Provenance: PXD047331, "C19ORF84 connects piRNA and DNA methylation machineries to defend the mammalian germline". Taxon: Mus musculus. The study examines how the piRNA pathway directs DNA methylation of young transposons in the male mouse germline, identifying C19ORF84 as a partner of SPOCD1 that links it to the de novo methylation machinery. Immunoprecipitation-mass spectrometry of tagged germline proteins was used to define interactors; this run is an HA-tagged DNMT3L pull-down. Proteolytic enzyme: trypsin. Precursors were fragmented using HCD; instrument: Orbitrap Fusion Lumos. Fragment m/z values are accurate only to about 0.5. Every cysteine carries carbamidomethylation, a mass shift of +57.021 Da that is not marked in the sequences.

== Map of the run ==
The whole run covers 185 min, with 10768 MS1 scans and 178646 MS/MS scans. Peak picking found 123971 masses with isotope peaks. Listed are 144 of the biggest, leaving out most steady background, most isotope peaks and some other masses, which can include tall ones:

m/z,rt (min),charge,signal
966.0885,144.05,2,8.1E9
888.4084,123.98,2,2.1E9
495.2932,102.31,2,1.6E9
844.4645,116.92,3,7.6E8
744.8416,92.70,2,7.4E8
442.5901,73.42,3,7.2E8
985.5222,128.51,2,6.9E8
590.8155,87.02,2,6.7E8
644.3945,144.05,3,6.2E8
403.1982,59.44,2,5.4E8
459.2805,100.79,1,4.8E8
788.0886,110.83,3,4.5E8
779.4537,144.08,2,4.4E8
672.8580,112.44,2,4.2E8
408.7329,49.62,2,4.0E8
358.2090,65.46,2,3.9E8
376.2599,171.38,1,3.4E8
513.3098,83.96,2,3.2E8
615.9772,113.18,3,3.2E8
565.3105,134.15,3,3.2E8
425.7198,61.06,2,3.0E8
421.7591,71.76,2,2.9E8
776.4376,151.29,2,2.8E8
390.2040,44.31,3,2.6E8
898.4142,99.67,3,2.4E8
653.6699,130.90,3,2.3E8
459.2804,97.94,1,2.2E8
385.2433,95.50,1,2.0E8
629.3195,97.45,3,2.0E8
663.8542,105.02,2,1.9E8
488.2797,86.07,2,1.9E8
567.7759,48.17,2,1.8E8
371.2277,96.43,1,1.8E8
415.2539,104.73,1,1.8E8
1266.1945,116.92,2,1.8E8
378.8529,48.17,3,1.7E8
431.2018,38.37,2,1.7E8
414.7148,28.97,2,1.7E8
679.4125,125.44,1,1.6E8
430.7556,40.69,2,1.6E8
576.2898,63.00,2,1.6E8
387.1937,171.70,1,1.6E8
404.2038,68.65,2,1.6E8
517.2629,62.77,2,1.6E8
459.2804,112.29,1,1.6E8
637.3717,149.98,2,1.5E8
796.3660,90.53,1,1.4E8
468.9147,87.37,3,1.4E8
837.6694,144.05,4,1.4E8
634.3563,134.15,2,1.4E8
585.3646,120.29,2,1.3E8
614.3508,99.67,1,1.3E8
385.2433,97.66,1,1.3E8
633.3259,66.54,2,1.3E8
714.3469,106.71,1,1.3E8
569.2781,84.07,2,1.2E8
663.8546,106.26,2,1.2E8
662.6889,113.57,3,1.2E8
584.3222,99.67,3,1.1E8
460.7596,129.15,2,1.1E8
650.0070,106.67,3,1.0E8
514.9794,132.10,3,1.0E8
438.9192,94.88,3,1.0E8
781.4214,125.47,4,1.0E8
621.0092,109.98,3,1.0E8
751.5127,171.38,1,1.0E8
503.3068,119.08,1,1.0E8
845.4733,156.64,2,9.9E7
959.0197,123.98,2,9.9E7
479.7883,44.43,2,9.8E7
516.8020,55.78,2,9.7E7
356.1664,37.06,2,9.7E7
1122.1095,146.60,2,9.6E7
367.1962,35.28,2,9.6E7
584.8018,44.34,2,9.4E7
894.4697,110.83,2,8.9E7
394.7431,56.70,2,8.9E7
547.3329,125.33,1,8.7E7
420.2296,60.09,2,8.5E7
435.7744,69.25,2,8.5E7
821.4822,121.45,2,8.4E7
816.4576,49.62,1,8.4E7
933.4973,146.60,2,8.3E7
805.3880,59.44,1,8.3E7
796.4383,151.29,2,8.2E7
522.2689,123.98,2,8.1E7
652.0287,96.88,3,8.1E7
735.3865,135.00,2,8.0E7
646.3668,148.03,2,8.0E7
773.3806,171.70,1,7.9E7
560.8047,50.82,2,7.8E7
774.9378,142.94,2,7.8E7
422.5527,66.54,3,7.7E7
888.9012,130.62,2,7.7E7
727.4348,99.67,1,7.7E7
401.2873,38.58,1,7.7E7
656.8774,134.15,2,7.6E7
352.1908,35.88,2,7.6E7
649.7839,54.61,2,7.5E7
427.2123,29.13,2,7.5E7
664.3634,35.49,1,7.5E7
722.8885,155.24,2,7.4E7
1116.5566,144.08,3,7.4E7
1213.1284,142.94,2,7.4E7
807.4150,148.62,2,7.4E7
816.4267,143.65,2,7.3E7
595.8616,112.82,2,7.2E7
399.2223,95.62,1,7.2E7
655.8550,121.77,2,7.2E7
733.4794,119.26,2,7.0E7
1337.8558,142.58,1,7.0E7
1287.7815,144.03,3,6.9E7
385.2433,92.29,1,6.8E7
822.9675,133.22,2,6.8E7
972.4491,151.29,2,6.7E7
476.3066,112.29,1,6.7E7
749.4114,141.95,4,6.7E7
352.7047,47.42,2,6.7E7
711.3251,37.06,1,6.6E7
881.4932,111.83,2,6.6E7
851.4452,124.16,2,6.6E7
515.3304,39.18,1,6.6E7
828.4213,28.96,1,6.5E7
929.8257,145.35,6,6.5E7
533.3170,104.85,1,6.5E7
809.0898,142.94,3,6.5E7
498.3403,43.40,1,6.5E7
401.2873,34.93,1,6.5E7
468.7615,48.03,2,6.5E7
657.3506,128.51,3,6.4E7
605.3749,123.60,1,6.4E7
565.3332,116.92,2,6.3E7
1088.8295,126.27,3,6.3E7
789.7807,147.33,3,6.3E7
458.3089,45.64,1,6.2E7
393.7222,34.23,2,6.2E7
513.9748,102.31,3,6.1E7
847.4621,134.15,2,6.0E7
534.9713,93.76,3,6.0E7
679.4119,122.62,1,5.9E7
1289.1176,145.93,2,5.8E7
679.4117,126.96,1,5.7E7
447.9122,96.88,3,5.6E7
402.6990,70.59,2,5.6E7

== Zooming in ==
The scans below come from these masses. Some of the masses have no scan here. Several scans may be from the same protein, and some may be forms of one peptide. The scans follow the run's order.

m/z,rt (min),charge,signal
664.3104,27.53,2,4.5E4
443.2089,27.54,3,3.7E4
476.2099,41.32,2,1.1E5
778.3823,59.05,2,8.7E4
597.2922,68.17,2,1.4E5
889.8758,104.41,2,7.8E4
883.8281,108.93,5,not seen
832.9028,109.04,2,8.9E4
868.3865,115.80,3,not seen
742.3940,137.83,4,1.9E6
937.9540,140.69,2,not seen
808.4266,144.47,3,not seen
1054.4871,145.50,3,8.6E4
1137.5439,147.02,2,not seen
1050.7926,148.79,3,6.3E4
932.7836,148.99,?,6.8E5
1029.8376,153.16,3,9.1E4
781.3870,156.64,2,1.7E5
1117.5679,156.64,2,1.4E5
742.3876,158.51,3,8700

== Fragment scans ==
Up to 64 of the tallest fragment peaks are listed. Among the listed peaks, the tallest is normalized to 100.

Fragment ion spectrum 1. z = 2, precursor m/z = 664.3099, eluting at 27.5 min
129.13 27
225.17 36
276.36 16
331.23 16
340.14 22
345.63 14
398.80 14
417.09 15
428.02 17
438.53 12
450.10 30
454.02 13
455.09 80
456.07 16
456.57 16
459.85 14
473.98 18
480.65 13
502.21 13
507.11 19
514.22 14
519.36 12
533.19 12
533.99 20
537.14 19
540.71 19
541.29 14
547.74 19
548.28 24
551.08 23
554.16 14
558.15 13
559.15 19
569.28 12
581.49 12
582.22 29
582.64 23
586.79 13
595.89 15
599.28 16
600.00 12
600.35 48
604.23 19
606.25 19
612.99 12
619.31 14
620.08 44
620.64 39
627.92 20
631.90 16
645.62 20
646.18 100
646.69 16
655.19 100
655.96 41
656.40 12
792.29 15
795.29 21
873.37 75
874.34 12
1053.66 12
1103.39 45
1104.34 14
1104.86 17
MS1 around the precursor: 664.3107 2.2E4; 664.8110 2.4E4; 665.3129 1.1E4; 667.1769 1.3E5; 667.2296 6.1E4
Marked peaks:
- y4, 533.19
- y7 +PKD, 873.37
- y9 +DD, 1103.39
- y10 2+ +H, 620.64
- b2 +SH, 225.17
- b3 +D, 340.14
- b4 +D, 455.09
- b7 +PKD, 795.29
- y1-H2O, 129.13
- precursor-H2O 2+, 655.19
- b4 M+1, 456.07
- y7 M+1, 874.34
- y9 M+1, 1104.34
Leading candidate: SHDDPKDEKEK - 0.95
Source protein: tRNA (guanine-N(7)-)-methyltransferase (Mettl1, Q9Z120)

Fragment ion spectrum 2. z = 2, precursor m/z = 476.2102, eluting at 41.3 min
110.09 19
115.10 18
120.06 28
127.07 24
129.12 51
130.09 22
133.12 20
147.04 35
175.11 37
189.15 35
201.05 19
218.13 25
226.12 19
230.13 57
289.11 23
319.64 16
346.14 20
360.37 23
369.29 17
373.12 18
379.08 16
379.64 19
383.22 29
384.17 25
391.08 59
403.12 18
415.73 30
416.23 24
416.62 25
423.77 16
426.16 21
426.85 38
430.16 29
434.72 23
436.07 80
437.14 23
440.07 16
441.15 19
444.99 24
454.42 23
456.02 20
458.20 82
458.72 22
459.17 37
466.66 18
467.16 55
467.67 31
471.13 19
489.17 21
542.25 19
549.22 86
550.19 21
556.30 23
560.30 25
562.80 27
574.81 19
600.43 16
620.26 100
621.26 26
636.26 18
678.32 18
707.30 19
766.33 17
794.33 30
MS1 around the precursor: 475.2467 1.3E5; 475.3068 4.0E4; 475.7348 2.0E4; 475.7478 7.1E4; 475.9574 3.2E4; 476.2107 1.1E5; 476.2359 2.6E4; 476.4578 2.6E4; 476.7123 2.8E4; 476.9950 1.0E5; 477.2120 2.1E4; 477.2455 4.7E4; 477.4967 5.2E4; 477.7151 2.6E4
Marked peaks:
- y1 +R, 175.11
- y2 +N, 289.11
- y3 +M[+15.9949], 436.07
- y4 +L, 549.22
- y5 +A, 620.26
- y6 2+ +C, 391.08
- b2 +GG, 115.10
- b5 +GCA, 403.12
- precursor-H2O 2+, 467.16
- y3 M+1, 437.14
- y4 M+1, 550.19
- y5 M+1, 621.26
Leading candidate: GGGCALM[+15.9949]NR - 0.99
Source protein: tRNA-dihydrouridine(47) synthase [NAD(P)(+)]-like (Dus3l, Q91XI1)

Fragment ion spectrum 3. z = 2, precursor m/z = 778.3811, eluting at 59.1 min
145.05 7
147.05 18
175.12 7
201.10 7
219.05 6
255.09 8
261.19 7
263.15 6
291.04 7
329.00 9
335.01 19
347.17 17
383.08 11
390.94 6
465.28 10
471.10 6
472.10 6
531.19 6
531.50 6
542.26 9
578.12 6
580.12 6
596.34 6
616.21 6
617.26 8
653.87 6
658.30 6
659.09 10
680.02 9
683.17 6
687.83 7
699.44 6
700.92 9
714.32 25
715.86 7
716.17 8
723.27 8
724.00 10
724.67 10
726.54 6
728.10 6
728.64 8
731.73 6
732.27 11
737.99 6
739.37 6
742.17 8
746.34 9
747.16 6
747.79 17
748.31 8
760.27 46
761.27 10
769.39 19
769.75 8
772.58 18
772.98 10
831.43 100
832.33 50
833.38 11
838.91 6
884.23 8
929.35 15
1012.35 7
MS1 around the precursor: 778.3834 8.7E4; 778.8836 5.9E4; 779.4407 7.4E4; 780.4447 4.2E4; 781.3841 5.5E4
Marked peaks: none made
Leading candidate: no reliable match

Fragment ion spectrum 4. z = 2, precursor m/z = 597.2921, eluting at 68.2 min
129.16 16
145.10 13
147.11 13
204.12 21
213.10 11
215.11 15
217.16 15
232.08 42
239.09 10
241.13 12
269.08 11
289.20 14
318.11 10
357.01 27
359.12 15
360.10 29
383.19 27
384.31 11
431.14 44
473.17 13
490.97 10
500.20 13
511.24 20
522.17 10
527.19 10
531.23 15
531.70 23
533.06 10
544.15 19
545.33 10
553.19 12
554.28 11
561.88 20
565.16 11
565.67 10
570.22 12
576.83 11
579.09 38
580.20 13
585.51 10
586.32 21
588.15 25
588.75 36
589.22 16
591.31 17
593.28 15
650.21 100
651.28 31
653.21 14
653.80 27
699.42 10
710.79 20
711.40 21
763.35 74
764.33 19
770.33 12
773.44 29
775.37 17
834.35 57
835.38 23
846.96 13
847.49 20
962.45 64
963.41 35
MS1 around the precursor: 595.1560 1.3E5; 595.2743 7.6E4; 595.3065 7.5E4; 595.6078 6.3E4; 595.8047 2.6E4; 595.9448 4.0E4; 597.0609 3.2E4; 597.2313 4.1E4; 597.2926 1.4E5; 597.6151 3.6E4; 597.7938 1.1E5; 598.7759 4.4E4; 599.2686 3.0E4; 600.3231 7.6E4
Marked peaks:
- y4, 522.17
- y5 +A, 593.28
- y6 +G, 650.21
- y7 +L, 763.35
- y8 +A, 834.35
- y9 +Q, 962.45
- y10 2+ +C, 561.88
- b2 +AC, 232.08
- b3 +Q, 360.10
- b4 +A, 431.14
- b5 +L, 544.15
- b5-NH3, 527.19
- a2, 204.12
- precursor-H2O 2+, 588.15
- y6 M+1, 651.28
- y7 M+1, 764.33
- y8 M+1, 835.38
- y9 M+1, 963.41
Leading candidate: ACQALGAM[+15.9949]LSR - 0.99
Source protein: Negative elongation factor D (Nelfcd, Q922L6)

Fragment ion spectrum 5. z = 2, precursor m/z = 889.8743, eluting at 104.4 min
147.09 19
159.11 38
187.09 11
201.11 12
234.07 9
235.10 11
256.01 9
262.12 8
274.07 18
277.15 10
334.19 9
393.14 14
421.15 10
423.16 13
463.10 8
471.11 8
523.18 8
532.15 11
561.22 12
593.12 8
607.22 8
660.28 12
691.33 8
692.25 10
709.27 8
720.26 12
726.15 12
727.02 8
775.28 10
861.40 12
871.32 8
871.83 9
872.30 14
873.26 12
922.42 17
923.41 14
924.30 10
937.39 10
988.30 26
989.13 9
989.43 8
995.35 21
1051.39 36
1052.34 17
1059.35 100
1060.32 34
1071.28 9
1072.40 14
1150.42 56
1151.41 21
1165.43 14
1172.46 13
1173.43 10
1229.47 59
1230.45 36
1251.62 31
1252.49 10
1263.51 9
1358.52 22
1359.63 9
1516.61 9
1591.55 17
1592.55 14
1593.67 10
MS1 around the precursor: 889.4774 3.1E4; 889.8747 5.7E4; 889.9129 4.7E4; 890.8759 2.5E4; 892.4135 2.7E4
Marked peaks:
- y1 +K, 147.09
- y3 +FE, 423.16
- y6 +SSE, 726.15
- y8 +DM[+15.9949], 988.30
- y9 +A, 1059.35
- y10 +I, 1172.46
- y11 +G, 1229.47
- y12 +E, 1358.52
- b2 +AS, 159.11
- b3 +D, 274.07
- b4 +F, 421.15
- b6 +EG, 607.22
- b7 +I, 720.26
- y6-NH3, 709.27
- b3-H2O, 256.01
- b5-H2O, 532.15
- a4, 393.14
- a7, 692.25
- y8 M+1, 989.13
- y9 M+1, 1060.32
- y10 M+1, 1173.43
- y11 M+1, 1230.45
- y12 M+1, 1359.63
Leading candidate: ASDFEGIADM[+15.9949]SSEFEK - 0.99
Source protein: 5'-3' exoribonuclease 2 (Xrn2, Q9DBR1)

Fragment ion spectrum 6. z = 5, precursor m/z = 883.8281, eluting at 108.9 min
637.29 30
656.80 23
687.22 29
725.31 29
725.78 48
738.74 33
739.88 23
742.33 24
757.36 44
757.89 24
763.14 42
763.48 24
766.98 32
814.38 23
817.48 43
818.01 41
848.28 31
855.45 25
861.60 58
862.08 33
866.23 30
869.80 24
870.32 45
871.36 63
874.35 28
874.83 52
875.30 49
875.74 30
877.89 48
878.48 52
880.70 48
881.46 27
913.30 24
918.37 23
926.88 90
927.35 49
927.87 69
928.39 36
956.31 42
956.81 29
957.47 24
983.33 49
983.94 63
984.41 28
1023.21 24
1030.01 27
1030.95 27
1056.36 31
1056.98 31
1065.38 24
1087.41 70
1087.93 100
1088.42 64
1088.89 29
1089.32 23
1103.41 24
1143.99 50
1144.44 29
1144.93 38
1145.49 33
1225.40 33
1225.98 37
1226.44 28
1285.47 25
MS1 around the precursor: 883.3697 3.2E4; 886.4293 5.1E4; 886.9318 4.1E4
Marked peaks:
- y18 2+, 1030.01
- y19 2+ +D, 1087.93
- y20 2+ +L, 1143.99
- y21 2+ +Y, 1225.98
- b19 2+, 1065.38
Leading candidate: IPVDASKPNPNDVEFDNLYLDM[+15.9949]N[+0.9840]GIIHPCTHPEDKPAPK - 0.80; alternatively IPVDASKPNPNDVEFDNLYLDM[+15.9949]NGIIHPCTHPEDKPAPK picked at isotope +1 - 0.05
The 1 Da shift has two readings: isotope or deamidation.
Source protein: 5'-3' exoribonuclease 2 (Xrn2, Q9DBR1)

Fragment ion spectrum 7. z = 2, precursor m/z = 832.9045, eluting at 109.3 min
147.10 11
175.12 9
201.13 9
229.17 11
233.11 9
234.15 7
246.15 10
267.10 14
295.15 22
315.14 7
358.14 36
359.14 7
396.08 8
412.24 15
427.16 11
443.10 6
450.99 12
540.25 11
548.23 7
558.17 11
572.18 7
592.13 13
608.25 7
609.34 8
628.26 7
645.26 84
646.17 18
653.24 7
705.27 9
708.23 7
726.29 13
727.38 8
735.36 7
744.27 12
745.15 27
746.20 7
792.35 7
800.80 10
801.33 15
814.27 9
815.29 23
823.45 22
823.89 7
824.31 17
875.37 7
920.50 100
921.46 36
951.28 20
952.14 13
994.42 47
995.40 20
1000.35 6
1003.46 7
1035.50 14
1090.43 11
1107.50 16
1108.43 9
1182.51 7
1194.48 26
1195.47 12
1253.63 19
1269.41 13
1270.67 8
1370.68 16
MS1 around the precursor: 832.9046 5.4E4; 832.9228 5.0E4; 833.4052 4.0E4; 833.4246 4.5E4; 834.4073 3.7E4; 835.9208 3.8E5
Marked peaks:
- y1 +R, 175.12
- y6, 726.29
- y7 +P, 823.45
- y7 2+, 412.24
- y8 +P, 920.50
- y9 +D, 1035.50
- y10 +M[+15.9949], 1182.51
- y12 +TS, 1370.68
- b2 +M[+15.9949]F, 295.15
- b3 +T, 396.08
- b6 +SM[+15.9949]D, 745.15
- a2, 267.10
- a7, 814.27
- precursor-H2O 2+, 823.89
- b6 M+1, 746.20
- y8 M+1, 921.46
Leading candidate: M[+15.9949]FTSM[+15.9949]DPPPVELIR - 0.99
Source protein: Negative elongation factor D (Nelfcd, Q922L6)

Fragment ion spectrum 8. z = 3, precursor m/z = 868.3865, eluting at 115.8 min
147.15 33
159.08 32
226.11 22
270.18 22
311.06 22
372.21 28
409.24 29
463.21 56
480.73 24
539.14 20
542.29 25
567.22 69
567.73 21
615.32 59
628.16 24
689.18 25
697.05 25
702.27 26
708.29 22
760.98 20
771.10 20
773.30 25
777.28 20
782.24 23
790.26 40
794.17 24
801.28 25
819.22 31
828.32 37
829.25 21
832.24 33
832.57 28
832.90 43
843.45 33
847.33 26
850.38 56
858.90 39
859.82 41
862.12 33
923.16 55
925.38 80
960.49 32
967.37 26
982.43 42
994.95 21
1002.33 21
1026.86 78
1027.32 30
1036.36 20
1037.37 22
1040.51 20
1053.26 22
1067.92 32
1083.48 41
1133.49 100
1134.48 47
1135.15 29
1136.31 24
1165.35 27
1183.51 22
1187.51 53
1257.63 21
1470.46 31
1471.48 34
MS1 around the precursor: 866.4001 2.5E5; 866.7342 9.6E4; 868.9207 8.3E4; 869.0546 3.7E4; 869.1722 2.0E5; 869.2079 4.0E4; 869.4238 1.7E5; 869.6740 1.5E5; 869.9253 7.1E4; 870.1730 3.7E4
Marked peaks:
- y1 +K, 147.15
- y3 +PQ, 372.21
- y6 +DFC, 794.17
- y7 +E, 923.16
- y8 +L, 1036.36
- y9 +P, 1133.49
- y9 2+, 567.22
- y18 3+, 708.29
- b10, 1183.51
- b13 +SEA, 1470.46
- y6-NH3, 777.28
- b4-H2O, 463.21
- b9-H2O, 1002.33
- b18-H2O 2+, 1027.32
- a2, 159.08
- b20 2+ or b10-H2O, 1165.35
- y9 M+1, 1134.48
- b13 M+1, 1471.48
Leading candidate: VSM[+15.9949]FHLSDSYSEAPLEDFCPQK - 0.99
Source protein: Protein RRP5 homolog (Pdcd11, Q6NS46)

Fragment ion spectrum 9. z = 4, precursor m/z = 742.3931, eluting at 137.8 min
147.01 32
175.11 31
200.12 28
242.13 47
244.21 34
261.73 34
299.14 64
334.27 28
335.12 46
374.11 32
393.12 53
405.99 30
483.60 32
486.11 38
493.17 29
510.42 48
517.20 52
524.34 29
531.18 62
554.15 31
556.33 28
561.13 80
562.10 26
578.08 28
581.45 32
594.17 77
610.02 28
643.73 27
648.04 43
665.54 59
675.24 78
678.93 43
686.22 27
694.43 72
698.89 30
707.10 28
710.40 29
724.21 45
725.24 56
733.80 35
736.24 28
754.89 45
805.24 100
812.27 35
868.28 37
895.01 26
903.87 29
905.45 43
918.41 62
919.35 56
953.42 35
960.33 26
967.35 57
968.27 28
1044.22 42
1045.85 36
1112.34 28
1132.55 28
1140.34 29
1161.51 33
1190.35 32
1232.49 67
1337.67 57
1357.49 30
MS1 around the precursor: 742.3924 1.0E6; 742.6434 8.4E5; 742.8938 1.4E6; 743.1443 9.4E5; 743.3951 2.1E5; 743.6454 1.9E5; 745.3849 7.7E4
Marked peaks:
- y1 +K, 147.01
- y11, 1337.67
- y12 2+ +Q, 733.80
- y14 2+ +RL, 868.28
- y15 2+ +A, 903.87
- y16 2+ +Q, 967.35
- b5, 578.08
- b8 +LVD, 905.45
- b9 2+ +Q, 517.20
- b10 2+ +Q, 581.45
- b11 +A, 1232.49
- b12-H2O 2+ or b12-NH3 2+, 686.22
- b10 or b20 2+, 1161.51
Leading candidate: ALQHQLVDQQARLQESFDTILDNRK - 0.90
Source protein: UPF0500 protein C1orf216 homolog (Q8BP99)

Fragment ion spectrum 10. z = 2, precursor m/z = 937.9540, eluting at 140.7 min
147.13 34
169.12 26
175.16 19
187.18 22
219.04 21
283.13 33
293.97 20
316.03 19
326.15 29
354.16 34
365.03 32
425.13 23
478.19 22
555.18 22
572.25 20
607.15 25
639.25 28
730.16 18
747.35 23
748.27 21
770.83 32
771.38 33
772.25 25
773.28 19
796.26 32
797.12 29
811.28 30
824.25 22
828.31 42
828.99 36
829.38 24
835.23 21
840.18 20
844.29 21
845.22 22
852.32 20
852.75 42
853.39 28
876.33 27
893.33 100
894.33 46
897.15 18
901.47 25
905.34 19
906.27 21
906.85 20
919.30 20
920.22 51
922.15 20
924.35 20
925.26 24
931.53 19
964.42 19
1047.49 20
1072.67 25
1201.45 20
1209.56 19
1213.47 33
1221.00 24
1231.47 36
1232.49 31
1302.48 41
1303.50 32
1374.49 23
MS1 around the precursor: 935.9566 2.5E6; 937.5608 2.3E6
Marked peaks:
- y1 +K, 147.13
- y2 +M[+15.9949], 293.97
- y3 +A, 365.03
- y4 +I, 478.19
- y5 +E, 607.15
- y7 +GF, 811.28
- y8 +L, 924.35
- y10 +CF, 1231.47
- y11 +A, 1302.48
- y15 2+, 828.31
- b2 +AF, 219.04
- b3 +P, 316.03
- b6 +ANA, 572.25
- b6-NH3, 555.18
- y10 M+1, 1232.49
- y11 M+1, 1303.50
Leading candidate: AFPANAACFLGFEIAM[+15.9949]K picked at isotope +1 - 0.99
Source protein: Mitochondrial carnitine/acylcarnitine carrier protein (Slc25a20, Q9Z2Z6)

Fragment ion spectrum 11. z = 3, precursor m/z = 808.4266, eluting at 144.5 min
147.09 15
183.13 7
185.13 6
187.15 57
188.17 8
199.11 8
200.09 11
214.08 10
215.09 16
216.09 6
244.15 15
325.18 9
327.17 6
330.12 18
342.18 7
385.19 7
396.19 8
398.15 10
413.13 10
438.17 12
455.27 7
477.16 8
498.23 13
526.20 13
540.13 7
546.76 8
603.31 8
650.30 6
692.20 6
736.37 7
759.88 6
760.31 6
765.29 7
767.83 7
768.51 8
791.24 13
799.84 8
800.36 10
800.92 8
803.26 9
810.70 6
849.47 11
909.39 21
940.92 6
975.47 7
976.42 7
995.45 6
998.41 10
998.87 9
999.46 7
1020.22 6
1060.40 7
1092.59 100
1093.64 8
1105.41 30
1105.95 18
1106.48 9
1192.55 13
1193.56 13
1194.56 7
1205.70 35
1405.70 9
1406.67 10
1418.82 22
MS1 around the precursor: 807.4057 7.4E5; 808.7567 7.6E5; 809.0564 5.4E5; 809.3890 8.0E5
Marked peaks:
- y1 +K, 147.09
- y3 +YK, 438.17
- y5 +LV, 650.30
- y8 +PID, 975.47
- y10 +GC, 1192.55
- y10 3+, 398.15
- y12 +NV, 1405.70
- y13 2+ +I, 759.88
- y16 2+ +FVD, 940.92
- y17 2+ +D, 998.41
- y19 2+ +DV, 1105.41
- b2 +TI, 215.09
- b3 +D, 330.12
- b5-H2O, 526.20
- a2, 187.15
- y12 M+1, 1406.67
Leading candidate: TIDVDFVDINVGCPIDLVYKK - 0.99
Source protein: tRNA-dihydrouridine(47) synthase [NAD(P)(+)]-like (Dus3l, Q91XI1)

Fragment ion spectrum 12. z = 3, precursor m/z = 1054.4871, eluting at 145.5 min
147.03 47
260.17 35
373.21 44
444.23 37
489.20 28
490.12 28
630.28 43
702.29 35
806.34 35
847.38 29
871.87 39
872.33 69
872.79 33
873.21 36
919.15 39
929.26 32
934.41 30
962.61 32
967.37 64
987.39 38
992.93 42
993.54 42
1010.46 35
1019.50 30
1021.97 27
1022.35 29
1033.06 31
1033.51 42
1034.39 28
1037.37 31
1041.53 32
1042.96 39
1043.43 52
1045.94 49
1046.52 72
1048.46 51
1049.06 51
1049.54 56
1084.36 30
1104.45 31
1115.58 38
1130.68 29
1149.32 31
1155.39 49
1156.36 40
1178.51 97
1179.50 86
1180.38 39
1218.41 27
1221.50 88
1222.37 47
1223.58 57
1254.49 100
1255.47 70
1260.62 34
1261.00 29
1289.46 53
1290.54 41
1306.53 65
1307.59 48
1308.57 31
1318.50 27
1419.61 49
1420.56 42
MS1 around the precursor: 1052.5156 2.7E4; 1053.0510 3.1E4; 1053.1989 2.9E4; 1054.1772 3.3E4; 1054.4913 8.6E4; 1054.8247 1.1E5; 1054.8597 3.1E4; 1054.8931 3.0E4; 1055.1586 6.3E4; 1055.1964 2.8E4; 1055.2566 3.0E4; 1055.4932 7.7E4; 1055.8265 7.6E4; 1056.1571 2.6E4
Marked peaks:
- y1 +K, 147.03
- y2 +L, 260.17
- y3 +L, 373.21
- y4 +A, 444.23
- y5 +W, 630.28
- y8 +M[+15.9949]SE, 993.54
- y10 +GQ, 1178.51
- y11 +Q, 1306.53
- y12 +L, 1419.61
- b10, 1084.36
- b11 +A, 1155.39
- b12 +V, 1254.49
- b16 2+, 872.33
- b18 2+ +LQ, 992.93
- b15-H2O 2+, 806.34
- precursor-H2O 3+, 1048.46
- b11 M+1, 1156.36
- y10 M+1, 1179.50
- b12 M+1, 1255.47
- y11 M+1, 1307.59
- y12 M+1, 1420.56
Leading candidate: FGADVTCGEM[+15.9949]AVCTNLLQGQM[+15.9949]SEWALLK - 0.90
Source protein: tRNA-dihydrouridine(47) synthase [NAD(P)(+)]-like (Dus3l, Q91XI1)

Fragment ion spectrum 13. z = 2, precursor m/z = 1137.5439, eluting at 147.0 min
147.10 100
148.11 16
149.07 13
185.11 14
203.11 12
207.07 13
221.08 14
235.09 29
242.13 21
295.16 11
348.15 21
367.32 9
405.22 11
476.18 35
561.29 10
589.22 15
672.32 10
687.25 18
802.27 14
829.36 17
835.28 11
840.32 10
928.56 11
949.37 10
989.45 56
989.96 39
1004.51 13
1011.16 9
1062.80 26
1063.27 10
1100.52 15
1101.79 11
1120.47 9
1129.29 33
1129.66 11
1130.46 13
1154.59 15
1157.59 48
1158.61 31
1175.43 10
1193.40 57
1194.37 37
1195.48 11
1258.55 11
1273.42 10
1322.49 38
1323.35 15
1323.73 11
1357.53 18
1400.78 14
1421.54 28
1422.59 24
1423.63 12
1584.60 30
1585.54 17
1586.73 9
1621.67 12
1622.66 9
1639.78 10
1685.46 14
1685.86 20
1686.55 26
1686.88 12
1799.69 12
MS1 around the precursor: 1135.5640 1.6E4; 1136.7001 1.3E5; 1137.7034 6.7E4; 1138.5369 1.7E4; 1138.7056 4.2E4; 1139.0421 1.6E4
Marked peaks:
- y1 +K, 147.10
- y5, 687.25
- y6 +D, 802.27
- y7 +F, 949.37
- y9 +PF, 1193.40
- y10 +E, 1322.49
- y11 +V, 1421.54
- y12 +Y, 1584.60
- b2 +AY, 235.09
- b3 +I, 348.15
- b4 +Q, 476.18
- b5 +I, 589.22
- y9-H2O, 1175.43
- b6-H2O, 672.32
- b7-H2O, 835.28
- a2, 207.07
- a5, 561.29
- precursor-NH3 2+, 1129.29
- y9 M+1, 1194.37
- y10 M+1, 1323.35
- y11 M+1, 1422.59
- y12 M+1, 1585.54
Leading candidate: AYIQITYVEPFFDTYEM[+15.9949]K - 0.90
Source protein: Dedicator of cytokinesis protein 7 (Dock7, Q8R1A4)

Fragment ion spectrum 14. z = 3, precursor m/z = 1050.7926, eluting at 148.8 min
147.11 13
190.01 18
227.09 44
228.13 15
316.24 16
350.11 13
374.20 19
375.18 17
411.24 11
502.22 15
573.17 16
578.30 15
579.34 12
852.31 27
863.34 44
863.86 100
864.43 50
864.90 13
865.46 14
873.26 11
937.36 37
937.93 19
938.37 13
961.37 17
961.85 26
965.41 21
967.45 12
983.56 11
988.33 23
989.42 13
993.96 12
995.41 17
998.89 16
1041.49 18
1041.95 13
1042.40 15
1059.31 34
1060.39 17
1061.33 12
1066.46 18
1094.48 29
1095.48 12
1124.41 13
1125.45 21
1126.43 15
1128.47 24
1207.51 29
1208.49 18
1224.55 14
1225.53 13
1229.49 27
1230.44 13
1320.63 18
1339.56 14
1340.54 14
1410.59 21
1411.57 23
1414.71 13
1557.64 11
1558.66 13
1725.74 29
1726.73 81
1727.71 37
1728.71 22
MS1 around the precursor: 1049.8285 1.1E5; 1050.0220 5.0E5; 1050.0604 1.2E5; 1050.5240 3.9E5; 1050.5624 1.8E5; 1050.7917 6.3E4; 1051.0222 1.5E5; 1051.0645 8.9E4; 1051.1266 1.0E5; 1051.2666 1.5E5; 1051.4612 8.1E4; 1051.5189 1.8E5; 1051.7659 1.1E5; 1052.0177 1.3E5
Compared with scan 5, the neutral mass is about 1371.62 Da heavier. Recurring here: that scan's y1, y8, y9 and y11.
Marked peaks:
- y1 +K, 147.11
- y7, 873.26
- y8 +D, 988.33
- y9 +A, 1059.31
- y11 +GI, 1229.49
- b2 +WY, 350.11
- b8, 1128.47
- b15 2+, 961.85
- y12-H2O, 1340.54
- b9-H2O, 1207.51
- y8 M+1, 989.42
- y9 M+1, 1060.39
- b9-H2O M+1, 1208.49
- y11 M+1, 1230.44
Leading candidate: WYYPFHYAPFASDFEGIADM[+15.9949]SSEFEK - 0.90
Source protein: 5'-3' exoribonuclease 2 (Xrn2, Q9DBR1)

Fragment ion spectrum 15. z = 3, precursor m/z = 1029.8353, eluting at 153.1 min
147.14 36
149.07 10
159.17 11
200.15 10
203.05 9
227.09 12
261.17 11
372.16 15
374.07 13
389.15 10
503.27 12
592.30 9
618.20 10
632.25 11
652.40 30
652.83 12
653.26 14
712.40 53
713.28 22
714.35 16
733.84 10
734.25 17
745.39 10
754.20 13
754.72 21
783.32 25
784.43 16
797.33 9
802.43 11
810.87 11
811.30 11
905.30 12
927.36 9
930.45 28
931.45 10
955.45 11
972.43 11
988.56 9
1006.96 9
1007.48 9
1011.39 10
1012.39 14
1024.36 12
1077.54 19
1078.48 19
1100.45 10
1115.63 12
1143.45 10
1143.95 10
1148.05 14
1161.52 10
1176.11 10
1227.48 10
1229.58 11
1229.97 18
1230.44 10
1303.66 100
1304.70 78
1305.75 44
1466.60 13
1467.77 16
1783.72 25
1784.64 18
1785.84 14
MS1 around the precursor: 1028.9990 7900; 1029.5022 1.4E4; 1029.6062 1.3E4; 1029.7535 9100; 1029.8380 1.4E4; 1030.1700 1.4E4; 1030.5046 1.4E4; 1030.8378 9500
Marked peaks:
- y1 +K, 147.14
- y3 +QN, 389.15
- y6 +PLI, 712.40
- y7 +A, 783.32
- y8 +F, 930.45
- y9 +F, 1077.54
- y11 +PE, 1303.66
- y11 2+, 652.40
- y12 +Y, 1466.60
- y12 2+, 734.25
- b12 2+, 754.72
- b13 2+ +L, 810.87
- b14 +Y, 1783.72
- y3-NH3, 372.16
- b8-H2O, 972.43
- b12-H2O 2+, 745.39
- b18-H2O 2+, 1143.45
- b20-H2O 2+, 1227.48
- y2 or b2, 261.17
- immonium W, 159.17
- y6 M+1, 713.28
- y7 M+1, 784.43
- y8 M+1, 931.45
- y11 M+1, 1304.70
- b14 M+1, 1784.64
Leading candidate: YPVKPEEM[+15.9949]DWSELYPEFFAPLIQNK picked at isotope +1 - 0.90
Source protein: tRNA (guanine-N(7)-)-methyltransferase (Mettl1, Q9Z120)

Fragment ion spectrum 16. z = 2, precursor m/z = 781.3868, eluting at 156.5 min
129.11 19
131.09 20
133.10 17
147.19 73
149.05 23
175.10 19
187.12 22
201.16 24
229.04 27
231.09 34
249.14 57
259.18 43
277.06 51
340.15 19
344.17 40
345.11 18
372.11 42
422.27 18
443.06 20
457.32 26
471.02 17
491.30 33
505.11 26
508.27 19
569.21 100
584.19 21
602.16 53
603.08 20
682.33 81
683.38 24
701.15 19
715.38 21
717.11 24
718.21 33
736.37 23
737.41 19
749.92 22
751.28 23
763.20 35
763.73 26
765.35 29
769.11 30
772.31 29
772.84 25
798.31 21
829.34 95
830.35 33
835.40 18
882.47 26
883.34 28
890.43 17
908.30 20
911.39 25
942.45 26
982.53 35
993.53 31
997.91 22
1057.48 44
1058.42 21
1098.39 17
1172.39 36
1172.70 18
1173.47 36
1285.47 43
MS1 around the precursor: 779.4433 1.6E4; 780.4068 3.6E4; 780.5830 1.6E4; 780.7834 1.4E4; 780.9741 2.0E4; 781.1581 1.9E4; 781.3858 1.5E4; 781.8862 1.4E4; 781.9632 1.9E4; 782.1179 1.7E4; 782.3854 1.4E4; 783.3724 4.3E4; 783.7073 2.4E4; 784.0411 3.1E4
Marked peaks:
- y1 +K, 147.19
- y3 +M[+15.9949]Q, 422.27
- y4 +F, 569.21
- y5 +I, 682.33
- y6 +F, 829.34
- y7 +L, 942.45
- y8 +D, 1057.48
- y9 +D, 1172.39
- y10 +L, 1285.47
- b2 +EF, 277.06
- b4 +LD, 505.11
- b8, 993.53
- b3-H2O, 372.11
- b5-H2O, 602.16
- a2, 249.14
- precursor-H2O 2+, 772.31
- b5-H2O M+1, 603.08
- y5 M+1, 683.38
- y6 M+1, 830.35
- y8 M+1, 1058.42
Leading candidate: EFLDDLFIFM[+15.9949]QK - 0.99
Source protein: AT-rich interactive domain-containing protein 3B (Arid3b, Q9Z1N7)

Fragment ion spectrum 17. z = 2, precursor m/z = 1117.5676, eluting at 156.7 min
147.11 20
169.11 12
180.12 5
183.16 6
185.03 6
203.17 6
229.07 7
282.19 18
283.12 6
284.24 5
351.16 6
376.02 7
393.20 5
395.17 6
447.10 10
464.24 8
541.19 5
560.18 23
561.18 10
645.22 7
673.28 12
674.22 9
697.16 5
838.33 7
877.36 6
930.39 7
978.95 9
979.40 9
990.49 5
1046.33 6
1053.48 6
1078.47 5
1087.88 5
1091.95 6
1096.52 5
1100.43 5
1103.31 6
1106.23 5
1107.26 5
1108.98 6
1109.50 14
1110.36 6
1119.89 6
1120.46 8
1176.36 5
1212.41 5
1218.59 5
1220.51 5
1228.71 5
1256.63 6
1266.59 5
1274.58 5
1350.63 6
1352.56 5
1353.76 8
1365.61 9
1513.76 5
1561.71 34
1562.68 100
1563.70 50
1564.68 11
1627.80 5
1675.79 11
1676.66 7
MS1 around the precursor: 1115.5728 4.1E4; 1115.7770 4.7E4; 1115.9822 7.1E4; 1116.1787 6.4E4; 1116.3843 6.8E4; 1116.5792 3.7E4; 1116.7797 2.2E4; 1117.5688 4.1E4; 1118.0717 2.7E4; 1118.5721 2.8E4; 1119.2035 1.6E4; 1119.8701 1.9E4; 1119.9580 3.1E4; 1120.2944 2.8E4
Marked peaks:
- y1 +K, 147.11
- y3 +FV, 393.20
- y13, 1561.71
- y17 2+, 978.95
- b3 +DYP, 376.02
- b4 +A, 447.10
- b5 +L, 560.18
- b6 +L, 673.28
- y2-NH3, 229.07
- y10-NH3, 1220.51
- b9-H2O, 979.40
- b10-NH3, 1109.50
- a6, 645.22
- b5 M+1, 561.18
- b10-NH3 M+1, 1110.36
Leading candidate: DYPALLPLNESELEEQFVK - 0.75
Source protein: Mitochondrial translation release factor in rescue (Mtrfr, Q80VP5), if the peptide is right

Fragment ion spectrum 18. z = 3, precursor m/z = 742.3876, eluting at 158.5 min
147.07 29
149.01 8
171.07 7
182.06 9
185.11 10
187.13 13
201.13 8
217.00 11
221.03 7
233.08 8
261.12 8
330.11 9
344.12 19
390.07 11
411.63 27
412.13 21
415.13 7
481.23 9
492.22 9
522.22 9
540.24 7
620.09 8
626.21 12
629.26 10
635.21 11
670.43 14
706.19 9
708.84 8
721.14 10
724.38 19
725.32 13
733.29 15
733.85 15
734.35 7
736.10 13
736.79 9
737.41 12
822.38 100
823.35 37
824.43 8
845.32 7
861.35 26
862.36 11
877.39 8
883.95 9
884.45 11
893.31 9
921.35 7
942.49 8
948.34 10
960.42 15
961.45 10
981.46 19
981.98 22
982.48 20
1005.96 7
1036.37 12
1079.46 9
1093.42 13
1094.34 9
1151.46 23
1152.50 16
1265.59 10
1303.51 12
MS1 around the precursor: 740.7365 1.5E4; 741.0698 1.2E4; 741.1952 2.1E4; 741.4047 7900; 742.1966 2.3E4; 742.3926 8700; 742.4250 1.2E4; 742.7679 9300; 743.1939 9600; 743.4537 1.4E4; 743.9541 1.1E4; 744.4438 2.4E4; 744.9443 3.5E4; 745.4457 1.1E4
Marked peaks:
- y1 +K, 147.07
- y3 2+ +FF, 221.03
- y5 +QG, 626.21
- y6 +V, 725.32
- y7 +P, 822.38
- y7 2+, 411.63
- y8 +V, 921.35
- y9 +D, 1036.37
- y10 +D, 1151.46
- b2 +IS, 201.13
- b4 +YQ, 492.22
- y13-H2O 2+, 708.84
- y14-H2O 2+, 737.41
- b8-NH3, 845.32
- b17-H2O 2+, 883.95
- y4-NH3 or b9 2+, 481.23
- y7 M+1, 823.35
- y10 M+1, 1152.50
Leading candidate: ISYQQ[+0.9840]LGAVLDDVPVQGFFK - 0.50; alternatively ISYQ[+0.9840]QLGAVLDDVPVQGFFK - 0.10
Too few site-determining ions to place the modification firmly.
Source protein: Protein RRP5 homolog (Pdcd11, Q6NS46), if the peptide is right

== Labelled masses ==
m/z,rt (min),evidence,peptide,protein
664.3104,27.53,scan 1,SHDDPKDEKEK,Mettl1
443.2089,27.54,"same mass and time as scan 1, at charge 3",SHDDPKDEKEK,Mettl1
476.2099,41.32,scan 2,GGGCALM[+15.9949]NR,Dus3l
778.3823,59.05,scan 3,unknown,-
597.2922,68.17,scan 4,ACQALGAM[+15.9949]LSR,Nelfcd
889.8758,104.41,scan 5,ASDFEGIADM[+15.9949]SSEFEK,Xrn2
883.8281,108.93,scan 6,IPVDASKPNPNDVEFDNLYLDM[+15.9949]N[+0.9840]GIIHPCTHPEDKPAPK (uncertain),Xrn2
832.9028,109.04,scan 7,M[+15.9949]FTSM[+15.9949]DPPPVELIR,Nelfcd
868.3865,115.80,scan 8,VSM[+15.9949]FHLSDSYSEAPLEDFCPQK,Pdcd11
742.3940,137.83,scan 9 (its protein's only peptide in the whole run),ALQHQLVDQQARLQESFDTILDNRK,UPF0500 protein C1orf216 homolog (Q8BP99) (rests on one peptide)
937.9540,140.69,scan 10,AFPANAACFLGFEIAM[+15.9949]K picked at isotope +1,Slc25a20
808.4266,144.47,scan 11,TIDVDFVDINVGCPIDLVYKK,Dus3l
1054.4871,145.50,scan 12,FGADVTCGEM[+15.9949]AVCTNLLQGQM[+15.9949]SEWALLK,Dus3l
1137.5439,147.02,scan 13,AYIQITYVEPFFDTYEM[+15.9949]K,Dock7
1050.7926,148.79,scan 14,WYYPFHYAPFASDFEGIADM[+15.9949]SSEFEK,Xrn2
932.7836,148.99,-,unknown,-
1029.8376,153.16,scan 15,YPVKPEEM[+15.9949]DWSELYPEFFAPLIQNK picked at isotope +1,Mettl1
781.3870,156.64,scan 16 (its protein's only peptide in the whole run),EFLDDLFIFM[+15.9949]QK,Arid3b (rests on one peptide)
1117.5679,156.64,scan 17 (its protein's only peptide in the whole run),DYPALLPLNESELEEQFVK (uncertain),"Mtrfr, if the peptide is right (rests on one peptide)"
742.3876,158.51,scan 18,ISYQQ[+0.9840]LGAVLDDVPVQGFFK (uncertain),"Pdcd11, if the peptide is right"

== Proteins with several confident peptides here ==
- Scans 1 and 15: 2 peptides of tRNA (guanine-N(7)-)-methyltransferase (Mettl1, Q9Z120). These scans cover residues 31-66 of its 268 residues.
- Scans 2, 11 and 12: 3 peptides of tRNA-dihydrouridine(47) synthase [NAD(P)(+)]-like (Dus3l, Q91XI1). These scans cover residues 314-341 and 371-400 of its 637 residues.
- Scans 4 and 7: 2 peptides of Negative elongation factor D (Nelfcd, Q922L6). These scans cover residues 293-303 and 317-330 of its 591 residues.
- Scans 5, 6 and 14: 3 peptides of 5'-3' exoribonuclease 2 (Xrn2, Q9DBR1). These scans cover residues 34-72 and 562-587 of its 951 residues.